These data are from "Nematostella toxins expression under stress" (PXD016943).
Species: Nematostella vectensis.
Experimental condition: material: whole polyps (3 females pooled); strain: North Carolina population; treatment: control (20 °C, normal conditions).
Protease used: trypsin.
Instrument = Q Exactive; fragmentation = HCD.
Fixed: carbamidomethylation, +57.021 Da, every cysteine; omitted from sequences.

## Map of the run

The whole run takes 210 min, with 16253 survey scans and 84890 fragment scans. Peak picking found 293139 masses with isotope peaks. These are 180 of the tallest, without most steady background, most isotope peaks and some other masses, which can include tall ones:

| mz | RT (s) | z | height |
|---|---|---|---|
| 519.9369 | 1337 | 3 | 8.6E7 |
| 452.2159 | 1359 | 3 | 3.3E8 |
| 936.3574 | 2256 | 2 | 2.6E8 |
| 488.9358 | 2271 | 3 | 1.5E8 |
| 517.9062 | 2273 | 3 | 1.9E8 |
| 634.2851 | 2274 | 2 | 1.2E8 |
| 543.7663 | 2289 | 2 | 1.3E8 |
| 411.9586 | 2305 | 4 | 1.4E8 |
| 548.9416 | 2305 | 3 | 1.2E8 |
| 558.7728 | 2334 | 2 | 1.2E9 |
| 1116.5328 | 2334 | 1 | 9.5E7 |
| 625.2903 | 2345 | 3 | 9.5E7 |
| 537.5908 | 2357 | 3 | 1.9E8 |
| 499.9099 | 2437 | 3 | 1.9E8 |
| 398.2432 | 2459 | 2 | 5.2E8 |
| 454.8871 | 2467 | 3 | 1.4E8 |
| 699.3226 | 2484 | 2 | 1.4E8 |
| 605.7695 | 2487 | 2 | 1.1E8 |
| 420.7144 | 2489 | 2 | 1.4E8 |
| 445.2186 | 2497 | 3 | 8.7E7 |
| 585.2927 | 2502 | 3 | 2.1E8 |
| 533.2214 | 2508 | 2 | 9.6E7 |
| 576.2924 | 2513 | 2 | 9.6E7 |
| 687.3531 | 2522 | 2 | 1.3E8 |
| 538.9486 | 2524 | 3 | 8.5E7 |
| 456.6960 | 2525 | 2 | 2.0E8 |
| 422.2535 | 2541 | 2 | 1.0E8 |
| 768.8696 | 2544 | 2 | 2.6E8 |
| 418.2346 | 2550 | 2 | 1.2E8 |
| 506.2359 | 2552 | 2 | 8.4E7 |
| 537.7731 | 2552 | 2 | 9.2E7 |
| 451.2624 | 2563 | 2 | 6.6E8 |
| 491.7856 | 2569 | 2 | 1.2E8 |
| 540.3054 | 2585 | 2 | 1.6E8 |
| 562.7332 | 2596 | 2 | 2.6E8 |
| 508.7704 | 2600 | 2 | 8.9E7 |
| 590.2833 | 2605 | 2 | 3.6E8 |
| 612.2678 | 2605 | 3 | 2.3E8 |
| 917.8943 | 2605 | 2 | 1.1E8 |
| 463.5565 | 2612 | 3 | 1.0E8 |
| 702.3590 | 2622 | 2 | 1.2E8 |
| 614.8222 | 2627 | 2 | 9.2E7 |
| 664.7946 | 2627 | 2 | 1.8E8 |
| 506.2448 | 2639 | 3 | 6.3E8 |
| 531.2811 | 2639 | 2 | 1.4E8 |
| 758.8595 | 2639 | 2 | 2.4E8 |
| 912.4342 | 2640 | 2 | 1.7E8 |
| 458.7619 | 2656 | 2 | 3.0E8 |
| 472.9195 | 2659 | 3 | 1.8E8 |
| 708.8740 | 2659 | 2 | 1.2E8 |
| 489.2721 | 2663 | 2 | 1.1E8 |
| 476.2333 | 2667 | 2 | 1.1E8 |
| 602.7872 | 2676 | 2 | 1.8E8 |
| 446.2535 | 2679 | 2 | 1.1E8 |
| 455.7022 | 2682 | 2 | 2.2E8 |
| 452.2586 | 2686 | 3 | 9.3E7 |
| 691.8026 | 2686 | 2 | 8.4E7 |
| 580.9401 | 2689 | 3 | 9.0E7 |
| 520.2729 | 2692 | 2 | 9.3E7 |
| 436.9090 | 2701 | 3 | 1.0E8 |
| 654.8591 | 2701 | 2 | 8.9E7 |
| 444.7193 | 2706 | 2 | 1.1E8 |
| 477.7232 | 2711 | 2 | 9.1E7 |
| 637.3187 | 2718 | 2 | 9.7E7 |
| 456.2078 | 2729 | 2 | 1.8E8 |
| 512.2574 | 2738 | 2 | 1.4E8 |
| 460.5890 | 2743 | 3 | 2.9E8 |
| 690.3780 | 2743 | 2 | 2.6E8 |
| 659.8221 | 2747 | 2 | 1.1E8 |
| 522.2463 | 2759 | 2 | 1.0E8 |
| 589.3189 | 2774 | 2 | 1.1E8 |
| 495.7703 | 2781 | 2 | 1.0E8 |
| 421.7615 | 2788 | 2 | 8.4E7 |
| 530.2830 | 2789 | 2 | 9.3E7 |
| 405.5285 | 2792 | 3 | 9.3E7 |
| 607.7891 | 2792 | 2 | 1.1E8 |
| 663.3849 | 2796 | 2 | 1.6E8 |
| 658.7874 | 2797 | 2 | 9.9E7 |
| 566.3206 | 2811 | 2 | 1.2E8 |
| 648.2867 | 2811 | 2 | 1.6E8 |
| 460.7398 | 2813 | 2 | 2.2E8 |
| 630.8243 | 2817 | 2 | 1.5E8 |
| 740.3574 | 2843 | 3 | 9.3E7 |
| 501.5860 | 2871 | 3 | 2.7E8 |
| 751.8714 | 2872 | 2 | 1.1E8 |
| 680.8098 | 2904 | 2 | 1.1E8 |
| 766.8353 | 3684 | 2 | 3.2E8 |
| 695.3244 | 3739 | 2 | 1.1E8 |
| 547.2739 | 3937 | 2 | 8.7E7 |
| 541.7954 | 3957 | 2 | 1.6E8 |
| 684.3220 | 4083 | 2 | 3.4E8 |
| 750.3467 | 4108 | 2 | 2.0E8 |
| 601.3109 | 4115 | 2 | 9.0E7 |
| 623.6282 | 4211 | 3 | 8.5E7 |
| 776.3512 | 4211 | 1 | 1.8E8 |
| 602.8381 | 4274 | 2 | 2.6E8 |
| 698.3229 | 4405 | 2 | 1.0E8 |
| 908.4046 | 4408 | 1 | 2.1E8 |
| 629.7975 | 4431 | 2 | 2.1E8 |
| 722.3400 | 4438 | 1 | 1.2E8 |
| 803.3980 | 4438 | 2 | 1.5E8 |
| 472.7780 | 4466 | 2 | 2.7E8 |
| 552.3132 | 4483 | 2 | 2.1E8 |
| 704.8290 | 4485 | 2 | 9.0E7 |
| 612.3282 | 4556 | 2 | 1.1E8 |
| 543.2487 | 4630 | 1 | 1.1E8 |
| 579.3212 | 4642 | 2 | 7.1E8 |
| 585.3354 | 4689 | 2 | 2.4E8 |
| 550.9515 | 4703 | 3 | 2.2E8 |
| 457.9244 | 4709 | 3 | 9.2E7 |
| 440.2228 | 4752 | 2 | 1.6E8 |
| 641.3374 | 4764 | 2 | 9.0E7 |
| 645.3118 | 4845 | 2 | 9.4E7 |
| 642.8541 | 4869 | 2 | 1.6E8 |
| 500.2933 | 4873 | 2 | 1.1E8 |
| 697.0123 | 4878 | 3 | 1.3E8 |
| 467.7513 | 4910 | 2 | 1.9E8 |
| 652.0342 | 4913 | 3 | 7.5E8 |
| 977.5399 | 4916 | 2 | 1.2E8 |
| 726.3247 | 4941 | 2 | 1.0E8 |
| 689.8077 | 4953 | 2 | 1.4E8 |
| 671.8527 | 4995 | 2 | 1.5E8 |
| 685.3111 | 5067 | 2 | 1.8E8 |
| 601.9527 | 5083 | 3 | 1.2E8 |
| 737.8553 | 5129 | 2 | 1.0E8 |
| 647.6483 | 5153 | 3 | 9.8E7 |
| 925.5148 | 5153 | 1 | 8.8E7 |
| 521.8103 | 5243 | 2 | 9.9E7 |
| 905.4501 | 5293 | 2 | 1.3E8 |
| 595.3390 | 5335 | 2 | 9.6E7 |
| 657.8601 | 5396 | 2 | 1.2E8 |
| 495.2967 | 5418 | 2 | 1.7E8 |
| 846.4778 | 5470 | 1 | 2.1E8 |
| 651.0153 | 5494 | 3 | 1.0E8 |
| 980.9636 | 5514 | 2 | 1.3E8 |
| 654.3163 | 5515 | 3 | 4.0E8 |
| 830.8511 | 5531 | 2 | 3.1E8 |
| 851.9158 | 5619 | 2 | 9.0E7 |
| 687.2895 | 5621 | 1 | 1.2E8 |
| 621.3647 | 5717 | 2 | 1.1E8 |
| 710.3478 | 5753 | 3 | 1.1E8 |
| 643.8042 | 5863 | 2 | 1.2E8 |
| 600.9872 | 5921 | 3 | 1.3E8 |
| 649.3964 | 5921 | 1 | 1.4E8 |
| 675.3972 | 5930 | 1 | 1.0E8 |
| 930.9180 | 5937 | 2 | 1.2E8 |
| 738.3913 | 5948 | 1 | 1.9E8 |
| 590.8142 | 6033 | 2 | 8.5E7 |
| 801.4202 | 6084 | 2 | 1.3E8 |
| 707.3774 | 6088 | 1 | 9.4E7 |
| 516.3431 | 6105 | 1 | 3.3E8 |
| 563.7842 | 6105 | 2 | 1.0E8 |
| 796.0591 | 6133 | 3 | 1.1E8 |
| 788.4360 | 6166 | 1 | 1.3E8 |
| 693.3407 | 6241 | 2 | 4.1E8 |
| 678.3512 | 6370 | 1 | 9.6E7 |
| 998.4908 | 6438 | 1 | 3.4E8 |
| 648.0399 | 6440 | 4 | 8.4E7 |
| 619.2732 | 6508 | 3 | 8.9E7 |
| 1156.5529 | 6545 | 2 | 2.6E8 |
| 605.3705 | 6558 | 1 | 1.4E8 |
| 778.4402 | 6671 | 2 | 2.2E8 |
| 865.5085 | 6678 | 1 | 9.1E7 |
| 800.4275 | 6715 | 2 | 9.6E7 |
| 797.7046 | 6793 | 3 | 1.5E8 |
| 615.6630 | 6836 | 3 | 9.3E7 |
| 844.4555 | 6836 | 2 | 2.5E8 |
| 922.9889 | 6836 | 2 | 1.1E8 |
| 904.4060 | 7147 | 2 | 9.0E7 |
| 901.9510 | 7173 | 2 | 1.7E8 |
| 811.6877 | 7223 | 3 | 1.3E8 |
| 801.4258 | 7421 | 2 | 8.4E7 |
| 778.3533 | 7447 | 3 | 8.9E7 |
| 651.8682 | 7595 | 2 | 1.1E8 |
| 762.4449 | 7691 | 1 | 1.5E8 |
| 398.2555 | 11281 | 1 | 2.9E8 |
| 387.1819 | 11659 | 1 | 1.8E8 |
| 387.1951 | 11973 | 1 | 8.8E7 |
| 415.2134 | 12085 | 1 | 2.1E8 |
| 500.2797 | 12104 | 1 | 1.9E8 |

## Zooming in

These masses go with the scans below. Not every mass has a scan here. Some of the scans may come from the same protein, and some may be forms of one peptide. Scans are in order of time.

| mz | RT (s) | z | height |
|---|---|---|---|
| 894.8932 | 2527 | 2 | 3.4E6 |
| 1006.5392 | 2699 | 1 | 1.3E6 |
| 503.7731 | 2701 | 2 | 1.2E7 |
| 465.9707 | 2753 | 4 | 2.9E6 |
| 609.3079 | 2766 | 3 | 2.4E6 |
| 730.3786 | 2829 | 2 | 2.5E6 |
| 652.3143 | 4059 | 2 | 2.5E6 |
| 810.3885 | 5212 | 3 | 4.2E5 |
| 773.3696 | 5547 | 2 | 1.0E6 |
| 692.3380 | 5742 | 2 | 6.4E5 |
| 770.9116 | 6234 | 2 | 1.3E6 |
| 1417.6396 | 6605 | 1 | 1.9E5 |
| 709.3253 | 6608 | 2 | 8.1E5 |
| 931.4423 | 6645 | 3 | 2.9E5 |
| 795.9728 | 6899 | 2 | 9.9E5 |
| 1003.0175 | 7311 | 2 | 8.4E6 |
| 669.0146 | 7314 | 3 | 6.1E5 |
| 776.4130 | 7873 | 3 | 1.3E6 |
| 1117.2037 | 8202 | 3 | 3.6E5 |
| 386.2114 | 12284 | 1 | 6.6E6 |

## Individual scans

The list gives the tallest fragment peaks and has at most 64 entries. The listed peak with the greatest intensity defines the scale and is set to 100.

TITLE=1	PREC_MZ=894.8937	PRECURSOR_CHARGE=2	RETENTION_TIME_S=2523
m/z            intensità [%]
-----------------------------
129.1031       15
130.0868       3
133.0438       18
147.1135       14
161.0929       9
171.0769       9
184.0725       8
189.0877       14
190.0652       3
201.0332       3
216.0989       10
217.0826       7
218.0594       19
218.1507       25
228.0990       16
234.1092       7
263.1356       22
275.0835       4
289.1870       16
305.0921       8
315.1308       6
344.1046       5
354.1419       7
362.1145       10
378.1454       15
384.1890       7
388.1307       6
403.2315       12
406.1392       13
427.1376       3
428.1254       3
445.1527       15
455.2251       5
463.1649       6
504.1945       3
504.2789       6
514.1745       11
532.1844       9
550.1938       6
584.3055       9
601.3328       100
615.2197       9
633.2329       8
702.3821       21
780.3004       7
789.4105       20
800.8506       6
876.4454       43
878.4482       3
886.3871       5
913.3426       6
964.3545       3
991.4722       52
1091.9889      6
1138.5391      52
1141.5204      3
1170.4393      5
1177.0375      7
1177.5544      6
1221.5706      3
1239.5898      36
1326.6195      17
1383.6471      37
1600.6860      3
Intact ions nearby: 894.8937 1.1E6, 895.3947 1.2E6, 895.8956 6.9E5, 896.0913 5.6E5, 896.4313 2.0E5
Rank 1: TSGCGSTFDSSTPTNAAK - confident, 99%
From: Non-haem dioxygenase N-terminal domain-containing protein (NEMVEDRAFT_v1g219987, A7SZI3)
Matched peaks:
mz,ion
147.1135,y1 +K
218.1507,y2 +A
289.1870,y3 +A
403.2315,y4 +N
504.2789,y5 +T
601.3328,y6 +P
702.3821,y7 +T
789.4105,y8 +S
876.4454,y9 +S
991.4722,y10 +D
1138.5391,y11 +F
1239.5898,y12 +T
1326.6195,y13 +S
1383.6471,y14 +G
1600.6860,y16 +GC
800.8506,y16 2+
189.0877,b2 +TS
406.1392,b4 +GC
463.1649,b5 +G
550.1938,b6 +S
913.3426,b9 +TFD
129.1031,y1-H2O
130.0868,y1-NH3
584.3055,y6-NH3
1221.5706,y12-H2O
171.0769,b2-H2O
228.0990,b3-H2O
388.1307,b4-H2O
445.1527,b5-H2O
532.1844,b6-H2O
633.2329,b7-H2O
780.3004,b8-H2O
1170.4393,b12-H2O
161.0929,a2
378.1454,a4
886.3871,parent-NH3 2+
190.0652,internal-GC-CO
216.0989,internal-TN
218.0594,internal-GC
275.0835,internal-GCG
305.0921,internal-SGC
362.1145,internal-SGCG
384.1890,internal-PTNA
455.2251,internal-PTNAA
133.0438,imm C(cam)

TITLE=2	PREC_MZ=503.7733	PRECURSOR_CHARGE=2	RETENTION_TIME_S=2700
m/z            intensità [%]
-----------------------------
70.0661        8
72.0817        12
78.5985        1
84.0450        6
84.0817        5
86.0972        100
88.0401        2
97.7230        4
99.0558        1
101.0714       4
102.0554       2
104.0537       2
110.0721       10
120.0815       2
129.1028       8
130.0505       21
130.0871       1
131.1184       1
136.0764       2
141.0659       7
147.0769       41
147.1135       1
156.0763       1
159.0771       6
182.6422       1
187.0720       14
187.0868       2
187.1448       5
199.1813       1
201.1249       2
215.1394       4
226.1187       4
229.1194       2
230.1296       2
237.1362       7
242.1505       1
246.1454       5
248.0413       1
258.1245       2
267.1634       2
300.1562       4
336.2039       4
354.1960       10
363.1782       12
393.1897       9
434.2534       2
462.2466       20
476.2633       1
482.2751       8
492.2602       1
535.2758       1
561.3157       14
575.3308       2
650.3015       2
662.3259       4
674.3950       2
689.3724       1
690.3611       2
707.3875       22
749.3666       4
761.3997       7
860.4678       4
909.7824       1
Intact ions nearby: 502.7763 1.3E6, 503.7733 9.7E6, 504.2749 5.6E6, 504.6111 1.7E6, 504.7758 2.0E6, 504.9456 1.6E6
Rank 1: ADLPQHVVQ - confident, 99%
From: Citrate synthase (NEMVEDRAFT_v1g82156, A7RI62)
Matched peaks:
mz,ion
147.0769,y1 +Q
246.1454,y2 +V
482.2751,y4 +HV
707.3875,y6 +PQ
354.1960,y6 2+
187.0720,b2 +AD
300.1562,b3 +L
662.3259,b6 +PQH
761.3997,b7 +V
860.4678,b8 +V
130.0505,y1-NH3
229.1194,y2-NH3
690.3611,y6-NH3
159.0771,a2
226.1187,internal-PQ
237.1362,internal-HV
336.2039,internal-HVV
363.1782,internal-PQH
462.2466,internal-PQHV
476.2633,internal-LPQH
561.3157,internal-PQHVV
70.0661,imm P
72.0817,imm V
84.0450,imm Q-NH3
86.0972,imm L/I
88.0401,imm D
101.0714,imm Q
110.0721,imm H

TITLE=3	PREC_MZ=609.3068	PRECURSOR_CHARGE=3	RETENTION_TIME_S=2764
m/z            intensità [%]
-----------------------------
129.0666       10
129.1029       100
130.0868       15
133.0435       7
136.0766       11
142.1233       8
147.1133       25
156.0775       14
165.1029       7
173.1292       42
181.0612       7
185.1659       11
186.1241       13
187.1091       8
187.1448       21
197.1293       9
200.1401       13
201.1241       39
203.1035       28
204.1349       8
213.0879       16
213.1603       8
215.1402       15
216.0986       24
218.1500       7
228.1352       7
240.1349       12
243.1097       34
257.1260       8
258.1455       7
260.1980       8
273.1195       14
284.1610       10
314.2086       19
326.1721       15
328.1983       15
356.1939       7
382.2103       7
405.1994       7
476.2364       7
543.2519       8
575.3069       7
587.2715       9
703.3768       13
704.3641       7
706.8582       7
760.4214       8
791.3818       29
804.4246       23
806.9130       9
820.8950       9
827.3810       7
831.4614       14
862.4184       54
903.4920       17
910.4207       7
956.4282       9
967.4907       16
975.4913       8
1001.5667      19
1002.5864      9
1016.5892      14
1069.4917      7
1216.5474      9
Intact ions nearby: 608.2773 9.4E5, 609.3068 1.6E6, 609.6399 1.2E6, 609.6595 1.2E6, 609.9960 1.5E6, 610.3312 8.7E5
Rank 1: GKPDIVFEEDEEYKK - tentative, 50%; NIESSSMTSSIIEDLAK isolated at M+1 - doubtful, 15%
More than one sequence is compatible with the scan.
From: acetyl-CoA C-acetyltransferase (NEMVEDRAFT_v1g239738, A7RPB4), if the peptide is right
Matched peaks, assuming the first:
mz,ion
147.1133,y1 +K
284.1610,y4 2+ +EYK
1216.5474,y9
820.8950,y13 2+
186.1241,b2 +GK
129.1029,y1-H2O
130.0868,y1-NH3
136.0766,imm Y

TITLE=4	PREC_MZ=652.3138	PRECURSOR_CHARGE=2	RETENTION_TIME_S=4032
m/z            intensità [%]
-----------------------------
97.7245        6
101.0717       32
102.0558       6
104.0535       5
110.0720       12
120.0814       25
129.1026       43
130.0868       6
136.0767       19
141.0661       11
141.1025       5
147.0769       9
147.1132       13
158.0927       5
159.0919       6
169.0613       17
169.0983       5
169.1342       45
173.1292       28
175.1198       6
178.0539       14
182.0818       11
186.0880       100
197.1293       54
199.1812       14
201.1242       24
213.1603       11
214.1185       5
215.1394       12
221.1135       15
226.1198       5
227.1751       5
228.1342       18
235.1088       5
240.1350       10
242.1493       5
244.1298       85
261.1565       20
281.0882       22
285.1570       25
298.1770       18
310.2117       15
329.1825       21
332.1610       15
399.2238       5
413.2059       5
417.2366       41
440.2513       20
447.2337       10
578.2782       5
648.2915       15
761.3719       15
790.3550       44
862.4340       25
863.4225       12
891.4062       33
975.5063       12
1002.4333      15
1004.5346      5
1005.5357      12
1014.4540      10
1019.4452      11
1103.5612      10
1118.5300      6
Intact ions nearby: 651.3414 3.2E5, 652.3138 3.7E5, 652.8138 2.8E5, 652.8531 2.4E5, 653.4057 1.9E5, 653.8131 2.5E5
Rank 1: ANVQTPDMWNK - confident, 99%
From: GH18 domain-containing protein (NEMVEDRAFT_v1g171613, A7SKK4)
Matched peaks:
mz,ion
147.1132,y1 +K
261.1565,y2 +N
447.2337,y3 +W
578.2782,y4 +M
790.3550,y6 +PD
891.4062,y7 +T
1118.5300,y9 +VQ
186.0880,b2 +AN
285.1570,b3 +V
129.1026,y1-H2O
130.0868,y1-NH3
244.1298,y2-NH3
1002.4333,y8-NH3
169.0613,b2-NH3
158.0927,a2
329.1825,internal-VQT
101.0717,imm Q
104.0535,imm M
159.0919,imm W

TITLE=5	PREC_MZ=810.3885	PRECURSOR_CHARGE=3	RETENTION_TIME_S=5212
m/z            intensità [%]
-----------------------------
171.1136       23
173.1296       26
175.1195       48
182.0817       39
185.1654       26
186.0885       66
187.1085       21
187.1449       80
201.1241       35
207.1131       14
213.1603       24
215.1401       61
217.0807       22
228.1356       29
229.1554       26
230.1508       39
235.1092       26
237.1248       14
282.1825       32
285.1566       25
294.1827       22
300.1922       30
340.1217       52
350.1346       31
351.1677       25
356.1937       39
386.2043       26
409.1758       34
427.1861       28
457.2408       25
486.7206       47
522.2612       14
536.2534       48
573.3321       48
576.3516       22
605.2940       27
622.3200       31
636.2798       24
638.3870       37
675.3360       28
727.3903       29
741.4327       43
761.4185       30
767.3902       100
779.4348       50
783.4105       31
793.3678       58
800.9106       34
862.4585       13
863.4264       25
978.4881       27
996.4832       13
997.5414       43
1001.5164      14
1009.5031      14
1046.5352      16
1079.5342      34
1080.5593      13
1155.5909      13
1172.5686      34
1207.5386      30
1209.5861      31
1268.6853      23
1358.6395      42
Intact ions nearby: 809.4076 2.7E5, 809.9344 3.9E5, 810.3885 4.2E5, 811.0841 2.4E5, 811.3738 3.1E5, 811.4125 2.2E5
Rank 1: SDHVGNPHQVWYDDPSSLTFK - fairly confident, 85%
From: GH18 domain-containing protein (NEMVEDRAFT_v1g171613, A7SKK4)
Matched peaks:
mz,ion
294.1827,y2 +FK
779.4348,y7
1009.5031,y9 +DD
1172.5686,y10 +Y
1358.6395,y11 +W
793.3678,y13 2+ +QV
340.1217,b3 +SDH
486.7206,b9 2+
536.2534,b10 2+ +V
761.4185,y7-H2O

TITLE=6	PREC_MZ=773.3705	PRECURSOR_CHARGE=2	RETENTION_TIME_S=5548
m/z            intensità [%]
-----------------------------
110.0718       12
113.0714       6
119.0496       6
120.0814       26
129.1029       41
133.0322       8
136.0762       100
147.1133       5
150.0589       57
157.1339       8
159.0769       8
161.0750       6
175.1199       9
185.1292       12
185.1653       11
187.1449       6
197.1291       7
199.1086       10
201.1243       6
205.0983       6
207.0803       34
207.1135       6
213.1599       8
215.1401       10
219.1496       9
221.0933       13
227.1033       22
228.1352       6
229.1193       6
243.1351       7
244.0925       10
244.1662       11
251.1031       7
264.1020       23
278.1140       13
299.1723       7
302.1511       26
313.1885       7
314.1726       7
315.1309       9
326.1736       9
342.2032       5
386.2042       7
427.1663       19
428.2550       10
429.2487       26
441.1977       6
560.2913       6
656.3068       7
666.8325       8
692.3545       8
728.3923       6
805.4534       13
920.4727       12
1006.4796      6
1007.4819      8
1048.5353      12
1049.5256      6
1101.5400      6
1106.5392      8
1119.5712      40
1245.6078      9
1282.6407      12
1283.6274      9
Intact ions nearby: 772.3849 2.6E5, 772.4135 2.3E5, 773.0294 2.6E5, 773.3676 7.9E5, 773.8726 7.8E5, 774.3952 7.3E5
Rank 1: KLGEYTIDQAYGGM - confident, 99%
From: Citrate synthase (NEMVEDRAFT_v1g82156, A7RI62)
Matched peaks:
mz,ion
150.0589,y1 +M
207.0803,y2 +G
264.1020,y3 +G
427.1663,y4 +Y
428.2550,b4
692.3545,b6 +YT
805.4534,b7 +I
920.4727,b8 +D
1048.5353,b9 +Q
1119.5712,b10 +A
560.2913,b10 2+
1282.6407,b11 +Y
187.1449,internal-TI-CO
197.1291,internal-TI-H2O
201.1243,internal-ID-CO
215.1401,internal-TI
221.0933,internal-YG
229.1193,internal-ID
244.0925,internal-DQ
278.1140,internal-YGG
315.1309,internal-DQA
136.0762,imm Y

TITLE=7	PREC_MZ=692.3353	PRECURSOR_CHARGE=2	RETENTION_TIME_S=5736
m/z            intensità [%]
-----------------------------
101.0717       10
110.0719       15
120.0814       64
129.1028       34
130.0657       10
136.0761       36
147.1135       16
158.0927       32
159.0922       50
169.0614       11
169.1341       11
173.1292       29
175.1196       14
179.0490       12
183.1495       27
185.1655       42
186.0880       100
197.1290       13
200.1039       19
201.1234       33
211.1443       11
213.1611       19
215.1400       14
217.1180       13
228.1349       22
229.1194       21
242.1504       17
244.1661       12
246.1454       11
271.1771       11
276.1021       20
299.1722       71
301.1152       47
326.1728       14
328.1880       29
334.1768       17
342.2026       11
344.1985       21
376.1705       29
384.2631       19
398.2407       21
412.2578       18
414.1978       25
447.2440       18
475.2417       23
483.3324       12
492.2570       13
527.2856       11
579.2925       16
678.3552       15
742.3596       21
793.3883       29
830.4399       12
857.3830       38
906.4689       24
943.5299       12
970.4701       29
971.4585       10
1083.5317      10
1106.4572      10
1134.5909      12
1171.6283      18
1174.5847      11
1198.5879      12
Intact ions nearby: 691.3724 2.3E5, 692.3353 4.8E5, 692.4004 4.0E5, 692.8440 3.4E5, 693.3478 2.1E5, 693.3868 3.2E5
Rank 1: NADLLDYSGLM(+15.99)R - confident, 99%
From: GH18 domain-containing protein (NEMVEDRAFT_v1g171613, A7SKK4)
Matched peaks:
mz,ion
175.1196,y1 +R
492.2570,y4 +GLM(+15.99)
579.2925,y5 +S
742.3596,y6 +Y
857.3830,y7 +D
970.4701,y8 +L
1198.5879,y10 +DL
186.0880,b2 +NA
301.1152,b3 +D
414.1978,b4 +L
527.2856,b5 +L
475.2417,y4-NH3
678.3552,y6-CH4SO
793.3883,y7-CH4SO
906.4689,y8-CH4SO
169.0614,b2-NH3
158.0927,a2
342.2026,internal-DLL
136.0761,imm Y

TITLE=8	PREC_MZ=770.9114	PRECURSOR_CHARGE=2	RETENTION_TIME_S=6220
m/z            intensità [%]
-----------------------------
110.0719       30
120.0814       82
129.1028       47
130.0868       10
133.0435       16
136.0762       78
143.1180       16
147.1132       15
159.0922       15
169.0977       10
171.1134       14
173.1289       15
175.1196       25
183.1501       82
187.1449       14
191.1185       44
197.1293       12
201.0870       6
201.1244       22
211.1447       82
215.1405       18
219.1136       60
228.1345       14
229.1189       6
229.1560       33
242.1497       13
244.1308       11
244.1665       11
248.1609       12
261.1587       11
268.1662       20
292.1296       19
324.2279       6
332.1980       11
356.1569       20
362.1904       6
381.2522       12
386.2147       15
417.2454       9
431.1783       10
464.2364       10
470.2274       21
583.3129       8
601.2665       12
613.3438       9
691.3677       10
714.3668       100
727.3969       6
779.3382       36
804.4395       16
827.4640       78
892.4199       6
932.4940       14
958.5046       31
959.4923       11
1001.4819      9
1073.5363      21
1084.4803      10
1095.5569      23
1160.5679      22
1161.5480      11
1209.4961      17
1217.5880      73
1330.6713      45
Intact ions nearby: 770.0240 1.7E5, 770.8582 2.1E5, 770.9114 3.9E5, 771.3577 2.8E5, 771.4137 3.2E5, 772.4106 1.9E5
Rank 1: IPLGSDMPAEIIER - confident, 99%
From: UspA domain-containing protein (NEMVEDRAFT_v1g211421, A7SFD3)
Matched peaks:
mz,ion
175.1196,y1 +R
417.2454,y3 +IE
827.4640,y7
958.5046,y8 +M
1073.5363,y9 +D
1160.5679,y10 +S
1217.5880,y11 +G
1330.6713,y12 +L
714.3668,y13 2+ +P
211.1447,b2 +IP
324.2279,b3 +L
381.2522,b4 +G
583.3129,b6 +SD
183.1501,a2
268.1662,internal-PLG
470.2274,internal-PLGSD
601.2665,internal-PLGSDM

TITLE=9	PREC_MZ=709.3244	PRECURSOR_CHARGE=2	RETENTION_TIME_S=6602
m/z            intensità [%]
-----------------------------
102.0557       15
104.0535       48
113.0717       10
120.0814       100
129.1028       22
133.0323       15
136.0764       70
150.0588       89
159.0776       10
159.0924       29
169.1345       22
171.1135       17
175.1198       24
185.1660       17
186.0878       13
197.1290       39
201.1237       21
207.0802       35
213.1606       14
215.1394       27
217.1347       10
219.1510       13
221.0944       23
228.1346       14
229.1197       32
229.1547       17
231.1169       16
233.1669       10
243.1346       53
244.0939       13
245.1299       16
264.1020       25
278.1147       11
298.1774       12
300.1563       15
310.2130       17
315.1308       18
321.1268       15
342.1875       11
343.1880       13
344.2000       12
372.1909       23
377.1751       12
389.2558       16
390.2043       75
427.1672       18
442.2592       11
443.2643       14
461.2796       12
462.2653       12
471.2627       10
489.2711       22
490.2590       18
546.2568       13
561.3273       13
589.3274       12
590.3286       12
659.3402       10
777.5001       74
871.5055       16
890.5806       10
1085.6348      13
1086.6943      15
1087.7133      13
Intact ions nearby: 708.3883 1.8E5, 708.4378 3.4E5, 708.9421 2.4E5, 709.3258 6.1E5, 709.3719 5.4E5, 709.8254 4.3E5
Relative to scan 6, the neutral mass is about 128.09 Da lighter. Recurring here: that scan's y1, y2, y3 and y4. Moved by the same mass: that scan's b4 to 300.1563 (b3 here).
Rank 1: LGEYTIDQAYGGM - confident, 99%
From: Citrate synthase (NEMVEDRAFT_v1g82156, A7RI62)
Matched peaks:
mz,ion
150.0588,y1 +M
207.0802,y2 +G
264.1020,y3 +G
427.1672,y4 +Y
171.1135,b2 +LG
300.1563,b3 +E
546.2568,b5-H2O
659.3402,b6-H2O
278.1147,internal-YGG
315.1308,internal-DQA
102.0557,imm E
104.0535,imm M
136.0764,imm Y

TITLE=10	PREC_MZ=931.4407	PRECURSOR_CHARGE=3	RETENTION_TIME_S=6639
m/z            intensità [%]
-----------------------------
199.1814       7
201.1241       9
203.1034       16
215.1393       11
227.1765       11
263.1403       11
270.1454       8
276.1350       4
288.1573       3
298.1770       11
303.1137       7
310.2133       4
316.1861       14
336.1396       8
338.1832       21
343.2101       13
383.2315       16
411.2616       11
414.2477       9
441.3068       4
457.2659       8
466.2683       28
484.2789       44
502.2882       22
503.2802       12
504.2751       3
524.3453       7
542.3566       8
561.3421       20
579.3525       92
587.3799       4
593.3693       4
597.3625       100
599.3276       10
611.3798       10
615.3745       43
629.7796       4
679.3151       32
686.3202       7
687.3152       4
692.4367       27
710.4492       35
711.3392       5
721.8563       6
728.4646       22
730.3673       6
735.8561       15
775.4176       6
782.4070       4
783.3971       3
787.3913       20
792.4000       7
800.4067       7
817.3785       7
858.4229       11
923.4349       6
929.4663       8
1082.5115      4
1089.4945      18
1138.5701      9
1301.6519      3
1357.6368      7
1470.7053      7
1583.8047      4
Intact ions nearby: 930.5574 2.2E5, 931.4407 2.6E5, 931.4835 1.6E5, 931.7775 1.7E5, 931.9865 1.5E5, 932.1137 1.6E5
Rank 1: AGISPEQVQEVYMGN(+0.98)VCAAGMGQAPAR - tentative, 55%; AGISPEQVQEVYMGNVCAAGMGQAPAR isolated at M+1 - doubtful, 30%
The extra dalton could be deamidation or an isotope peak.
From: acetyl-CoA C-acetyltransferase (NEMVEDRAFT_v1g239738, A7RPB4)
Matched peaks, assuming the first:
mz,ion
343.2101,y3 +PAR
414.2477,y4 +A
599.3276,y6 +GQ
730.3673,y7 +M
787.3913,y8 +G
858.4229,y9 +A
929.4663,y10 +A
1089.4945,y11 +C
782.4070,b8
1138.5701,b11 +QEV
1301.6519,b12 +Y
263.1403,y5-NH3 2+

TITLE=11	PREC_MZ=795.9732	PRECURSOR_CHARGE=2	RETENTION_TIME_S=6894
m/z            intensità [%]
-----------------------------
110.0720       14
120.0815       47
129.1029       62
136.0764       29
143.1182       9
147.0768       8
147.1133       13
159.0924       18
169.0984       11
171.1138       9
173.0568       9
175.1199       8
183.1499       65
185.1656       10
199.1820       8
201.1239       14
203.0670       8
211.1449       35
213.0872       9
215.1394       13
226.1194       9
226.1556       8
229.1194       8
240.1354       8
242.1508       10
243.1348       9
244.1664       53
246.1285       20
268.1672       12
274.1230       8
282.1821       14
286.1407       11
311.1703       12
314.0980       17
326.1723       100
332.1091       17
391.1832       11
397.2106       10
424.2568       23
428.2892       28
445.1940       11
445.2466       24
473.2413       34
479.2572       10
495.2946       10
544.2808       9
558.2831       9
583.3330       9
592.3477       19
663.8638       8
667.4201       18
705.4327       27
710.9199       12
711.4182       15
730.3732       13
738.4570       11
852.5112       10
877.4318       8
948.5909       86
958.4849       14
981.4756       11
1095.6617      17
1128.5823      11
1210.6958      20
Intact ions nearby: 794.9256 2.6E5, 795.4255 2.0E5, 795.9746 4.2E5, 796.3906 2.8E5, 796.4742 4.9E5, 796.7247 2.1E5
Rank 1: VAPIDFPIAPAAAIPK - confident, 99%
From: acetyl-CoA C-acetyltransferase (NEMVEDRAFT_v1g239738, A7RPB4)
Matched peaks:
mz,ion
147.1133,y1 +K
244.1664,y2 +P
428.2892,y4 +AI
667.4201,y7 +PAA
738.4570,y8 +A
948.5909,y10 +PI
1095.6617,y11 +F
1210.6958,y12 +D
710.9199,y14 2+ +PI
171.1138,b2 +VA
268.1672,b3 +P
129.1029,y1-H2O
226.1556,y2-H2O
143.1182,a2
240.1354,internal-APA
282.1821,internal-API
326.1723,internal-PID
397.2106,internal-APID
424.2568,internal-PAAAI
473.2413,internal-PIDF
120.0815,imm F
711.4182,y14 2+ M+1

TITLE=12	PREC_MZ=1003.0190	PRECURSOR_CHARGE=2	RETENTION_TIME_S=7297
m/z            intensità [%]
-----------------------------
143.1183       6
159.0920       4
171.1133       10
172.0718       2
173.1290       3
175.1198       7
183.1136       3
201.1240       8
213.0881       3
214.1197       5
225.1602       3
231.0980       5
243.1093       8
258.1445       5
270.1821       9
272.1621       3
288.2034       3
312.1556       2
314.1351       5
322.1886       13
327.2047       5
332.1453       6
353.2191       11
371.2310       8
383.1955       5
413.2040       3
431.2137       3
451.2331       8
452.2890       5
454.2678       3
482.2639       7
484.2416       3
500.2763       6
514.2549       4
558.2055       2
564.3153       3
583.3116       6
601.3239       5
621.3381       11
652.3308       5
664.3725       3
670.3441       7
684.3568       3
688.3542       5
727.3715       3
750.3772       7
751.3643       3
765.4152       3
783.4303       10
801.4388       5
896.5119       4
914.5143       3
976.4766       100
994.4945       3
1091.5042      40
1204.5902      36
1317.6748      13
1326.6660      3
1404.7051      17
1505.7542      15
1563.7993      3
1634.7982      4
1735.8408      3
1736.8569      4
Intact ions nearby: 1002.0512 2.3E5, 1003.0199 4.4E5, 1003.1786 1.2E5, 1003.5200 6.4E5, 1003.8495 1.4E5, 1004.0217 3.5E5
Rank 1: GLVTETSLLDPEEGIEFR - confident, 99%
From: Citrate synthase (NEMVEDRAFT_v1g82156, A7RI62)
Matched peaks:
mz,ion
175.1198,y1 +R
322.1886,y2 +F
451.2331,y3 +E
564.3153,y4 +I
621.3381,y5 +G
750.3772,y6 +E
976.4766,y8 +PE
1091.5042,y9 +D
1204.5902,y10 +L
1317.6748,y11 +L
1404.7051,y12 +S
1505.7542,y13 +T
1634.7982,y14 +E
1735.8408,y15 +T
171.1133,b2 +GL
270.1821,b3 +V
371.2310,b4 +T
500.2763,b5 +E
601.3239,b6 +T
688.3542,b7 +S
801.4388,b8 +L
914.5143,b9 +L
353.2191,b4-H2O
482.2639,b5-H2O
583.3116,b6-H2O
670.3441,b7-H2O
783.4303,b8-H2O
896.5119,b9-H2O
143.1183,a2
994.4945,parent-NH3 2+
173.1290,internal-VT-CO
183.1136,internal-VT-H2O
201.1240,internal-VT
213.0881,internal-DP
231.0980,internal-TE
314.1351,internal-TET-H2O
332.1453,internal-TET
431.2137,internal-VTET
1736.8569,y15 M+1

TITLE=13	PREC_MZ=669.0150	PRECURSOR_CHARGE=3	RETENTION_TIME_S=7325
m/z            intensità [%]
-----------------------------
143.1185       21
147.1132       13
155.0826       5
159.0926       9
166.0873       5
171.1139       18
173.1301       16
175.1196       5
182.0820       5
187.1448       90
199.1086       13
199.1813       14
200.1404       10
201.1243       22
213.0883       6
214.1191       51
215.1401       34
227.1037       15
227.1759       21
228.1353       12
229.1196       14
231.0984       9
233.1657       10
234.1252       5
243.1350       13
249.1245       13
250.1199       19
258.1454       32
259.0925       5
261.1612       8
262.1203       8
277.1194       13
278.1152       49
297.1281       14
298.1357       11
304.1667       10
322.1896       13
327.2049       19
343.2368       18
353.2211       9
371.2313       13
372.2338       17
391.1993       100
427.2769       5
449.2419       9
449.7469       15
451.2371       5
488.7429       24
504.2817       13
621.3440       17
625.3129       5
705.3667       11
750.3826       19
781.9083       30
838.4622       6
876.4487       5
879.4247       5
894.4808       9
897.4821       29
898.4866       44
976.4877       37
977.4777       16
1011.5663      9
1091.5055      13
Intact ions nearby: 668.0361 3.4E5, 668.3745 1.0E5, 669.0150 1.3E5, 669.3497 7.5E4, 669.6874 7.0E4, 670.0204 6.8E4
The same neutral mass as scan 12, at another charge and at about the same time. Shared peaks include that scan's b4, y1, y2, y3, y5, y6, y8 and y9.
Rank 1: GLVTETSLLDPEEGIEFR - confident, 99%
From: Citrate synthase (NEMVEDRAFT_v1g82156, A7RI62)
Matched peaks:
mz,ion
175.1196,y1 +R
322.1896,y2 +F
451.2371,y3 +E
621.3440,y5 +GI
750.3826,y6 +E
879.4247,y7 +E
976.4877,y8 +P
488.7429,y8 2+
1091.5055,y9 +D
171.1139,b2 +GL
371.2313,b4 +VT
353.2211,b4-H2O
143.1185,a2
343.2368,a4

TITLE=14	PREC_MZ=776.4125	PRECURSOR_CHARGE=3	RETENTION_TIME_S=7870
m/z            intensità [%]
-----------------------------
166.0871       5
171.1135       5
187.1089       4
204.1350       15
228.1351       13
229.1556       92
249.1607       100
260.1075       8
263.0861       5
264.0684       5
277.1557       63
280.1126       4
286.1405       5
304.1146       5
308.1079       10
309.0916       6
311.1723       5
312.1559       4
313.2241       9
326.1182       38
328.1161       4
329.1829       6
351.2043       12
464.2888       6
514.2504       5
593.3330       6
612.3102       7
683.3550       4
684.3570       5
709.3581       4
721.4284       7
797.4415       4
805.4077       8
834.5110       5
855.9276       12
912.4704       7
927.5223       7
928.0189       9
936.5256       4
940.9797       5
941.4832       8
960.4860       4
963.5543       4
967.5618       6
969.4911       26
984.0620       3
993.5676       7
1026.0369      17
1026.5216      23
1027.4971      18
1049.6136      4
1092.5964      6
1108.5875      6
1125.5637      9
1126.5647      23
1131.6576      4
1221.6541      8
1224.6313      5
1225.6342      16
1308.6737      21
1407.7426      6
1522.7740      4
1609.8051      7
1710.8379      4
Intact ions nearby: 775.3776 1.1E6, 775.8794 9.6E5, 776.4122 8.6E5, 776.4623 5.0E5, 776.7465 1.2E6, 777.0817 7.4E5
Rank 1: IYGGILTFESDWKPGMGKSLK - tentative, 50%
From: DUF6602 domain-containing protein (NEMVEDRAFT_v1g225325, A7TCP6), if the peptide is right
Matched peaks:
mz,ion
1609.8051,y14
805.4077,y14 2+
1710.8379,y15 +T
855.9276,y15 2+
912.4704,y16 2+ +L
1026.0369,y19 2+ +GGI
684.3570,y19 3+
277.1557,b2 +IY
249.1607,a2
228.1351,internal-GGI

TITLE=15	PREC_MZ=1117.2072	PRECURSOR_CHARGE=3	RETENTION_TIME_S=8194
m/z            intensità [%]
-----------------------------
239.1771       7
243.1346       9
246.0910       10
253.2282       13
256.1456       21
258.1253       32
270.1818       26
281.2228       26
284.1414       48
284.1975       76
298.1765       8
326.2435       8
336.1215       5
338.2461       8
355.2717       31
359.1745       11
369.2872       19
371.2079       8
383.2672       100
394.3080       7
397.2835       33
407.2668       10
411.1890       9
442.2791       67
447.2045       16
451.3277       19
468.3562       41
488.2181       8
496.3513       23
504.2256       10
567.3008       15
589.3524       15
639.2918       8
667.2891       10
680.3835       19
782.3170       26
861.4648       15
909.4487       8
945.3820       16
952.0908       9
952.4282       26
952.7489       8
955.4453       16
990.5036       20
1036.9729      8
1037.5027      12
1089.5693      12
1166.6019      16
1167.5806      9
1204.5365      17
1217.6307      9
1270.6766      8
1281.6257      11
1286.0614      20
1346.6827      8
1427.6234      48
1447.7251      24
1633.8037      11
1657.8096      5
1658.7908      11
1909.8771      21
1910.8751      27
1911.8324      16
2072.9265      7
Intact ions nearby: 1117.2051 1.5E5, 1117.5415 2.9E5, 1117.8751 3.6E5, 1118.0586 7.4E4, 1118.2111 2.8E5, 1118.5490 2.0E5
Rank 1: LVLGLPWYGYDYPCEEIDEKNDICFIK - confident, 99%
From: GH18 domain-containing protein (NEMVEDRAFT_v1g171613, A7SKK4)
Matched peaks:
mz,ion
407.2668,y3 +FIK
567.3008,y4 +C
680.3835,y5 +I
909.4487,y7 +ND
1166.6019,y9 +EK
1281.6257,y10 +D
1909.8771,y15
955.4453,y15 2+
2072.9265,y16 +Y
1036.9729,y16 2+
1204.5365,y19 2+ +GYD
1286.0614,y20 2+ +Y
1427.6234,y22 2+ +PW
326.2435,b3 +LVL
383.2672,b4 +G
496.3513,b5 +L
355.2717,a4
468.3562,a5
270.1818,internal-VLG
284.1975,internal-LGL
336.1215,internal-GYD
447.2045,internal-PWY
504.2256,internal-PWYG
667.2891,internal-PWYGY
782.3170,internal-PWYGYD
1910.8751,y15 M+1

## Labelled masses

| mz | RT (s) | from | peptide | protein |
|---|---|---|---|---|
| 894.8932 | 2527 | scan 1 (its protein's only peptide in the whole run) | TSGCGSTFDSSTPTNAAK | Non-haem dioxygenase N-terminal domain-containing protein (A7SZI3) (rests on one peptide) |
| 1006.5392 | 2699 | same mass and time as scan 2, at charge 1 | ADLPQHVVQ | Citrate synthase (A7RI62) |
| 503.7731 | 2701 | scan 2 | ADLPQHVVQ | Citrate synthase (A7RI62) |
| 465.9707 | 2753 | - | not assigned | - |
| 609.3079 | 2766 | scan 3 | GKPDIVFEEDEEYKK (only a guess) | acetyl-CoA C-acetyltransferase (A7RPB4), if the peptide is right |
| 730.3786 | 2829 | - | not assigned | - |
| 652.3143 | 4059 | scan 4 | ANVQTPDMWNK | GH18 domain-containing protein (A7SKK4) |
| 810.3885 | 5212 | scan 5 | SDHVGNPHQVWYDDPSSLTFK | GH18 domain-containing protein (A7SKK4) |
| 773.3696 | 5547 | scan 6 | KLGEYTIDQAYGGM | Citrate synthase (A7RI62) |
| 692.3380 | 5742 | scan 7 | NADLLDYSGLM(+15.99)R | GH18 domain-containing protein (A7SKK4) |
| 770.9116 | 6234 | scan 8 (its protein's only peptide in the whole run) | IPLGSDMPAEIIER | UspA domain-containing protein (A7SFD3) (rests on one peptide) |
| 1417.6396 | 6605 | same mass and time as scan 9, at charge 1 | LGEYTIDQAYGGM | Citrate synthase (A7RI62) |
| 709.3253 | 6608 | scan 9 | LGEYTIDQAYGGM | Citrate synthase (A7RI62) |
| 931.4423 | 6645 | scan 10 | AGISPEQVQEVYMGN(+0.98)VCAAGMGQAPAR (uncertain) | acetyl-CoA C-acetyltransferase (A7RPB4) |
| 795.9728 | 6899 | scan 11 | VAPIDFPIAPAAAIPK | acetyl-CoA C-acetyltransferase (A7RPB4) |
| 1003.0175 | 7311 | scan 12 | GLVTETSLLDPEEGIEFR | Citrate synthase (A7RI62) |
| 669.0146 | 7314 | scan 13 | GLVTETSLLDPEEGIEFR | Citrate synthase (A7RI62) |
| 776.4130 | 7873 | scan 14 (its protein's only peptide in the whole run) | IYGGILTFESDWKPGMGKSLK (only a guess) | DUF6602 domain-containing protein (A7TCP6), if the peptide is right (rests on one peptide) |
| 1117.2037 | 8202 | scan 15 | LVLGLPWYGYDYPCEEIDEKNDICFIK | GH18 domain-containing protein (A7SKK4) |
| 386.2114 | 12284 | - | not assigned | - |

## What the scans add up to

- Scans 2, 6, 9, 12 and 13: 4 peptides of Citrate synthase (NEMVEDRAFT_v1g82156, A7RI62). These scans cover residues 28-41, 46-63 and 114-122 of its 431 residues.
- Scans 4, 5, 7 and 15: 4 peptides of GH18 domain-containing protein (NEMVEDRAFT_v1g171613, A7SKK4). These scans cover residues 240-266, 314-334 and 350-372 of its 389 residues.
- Scans 10 and 11: 2 peptides of acetyl-CoA C-acetyltransferase (NEMVEDRAFT_v1g239738, A7RPB4). These scans cover residues 42-68 and 284-299 of its 391 residues. Scan 3 may belong here too.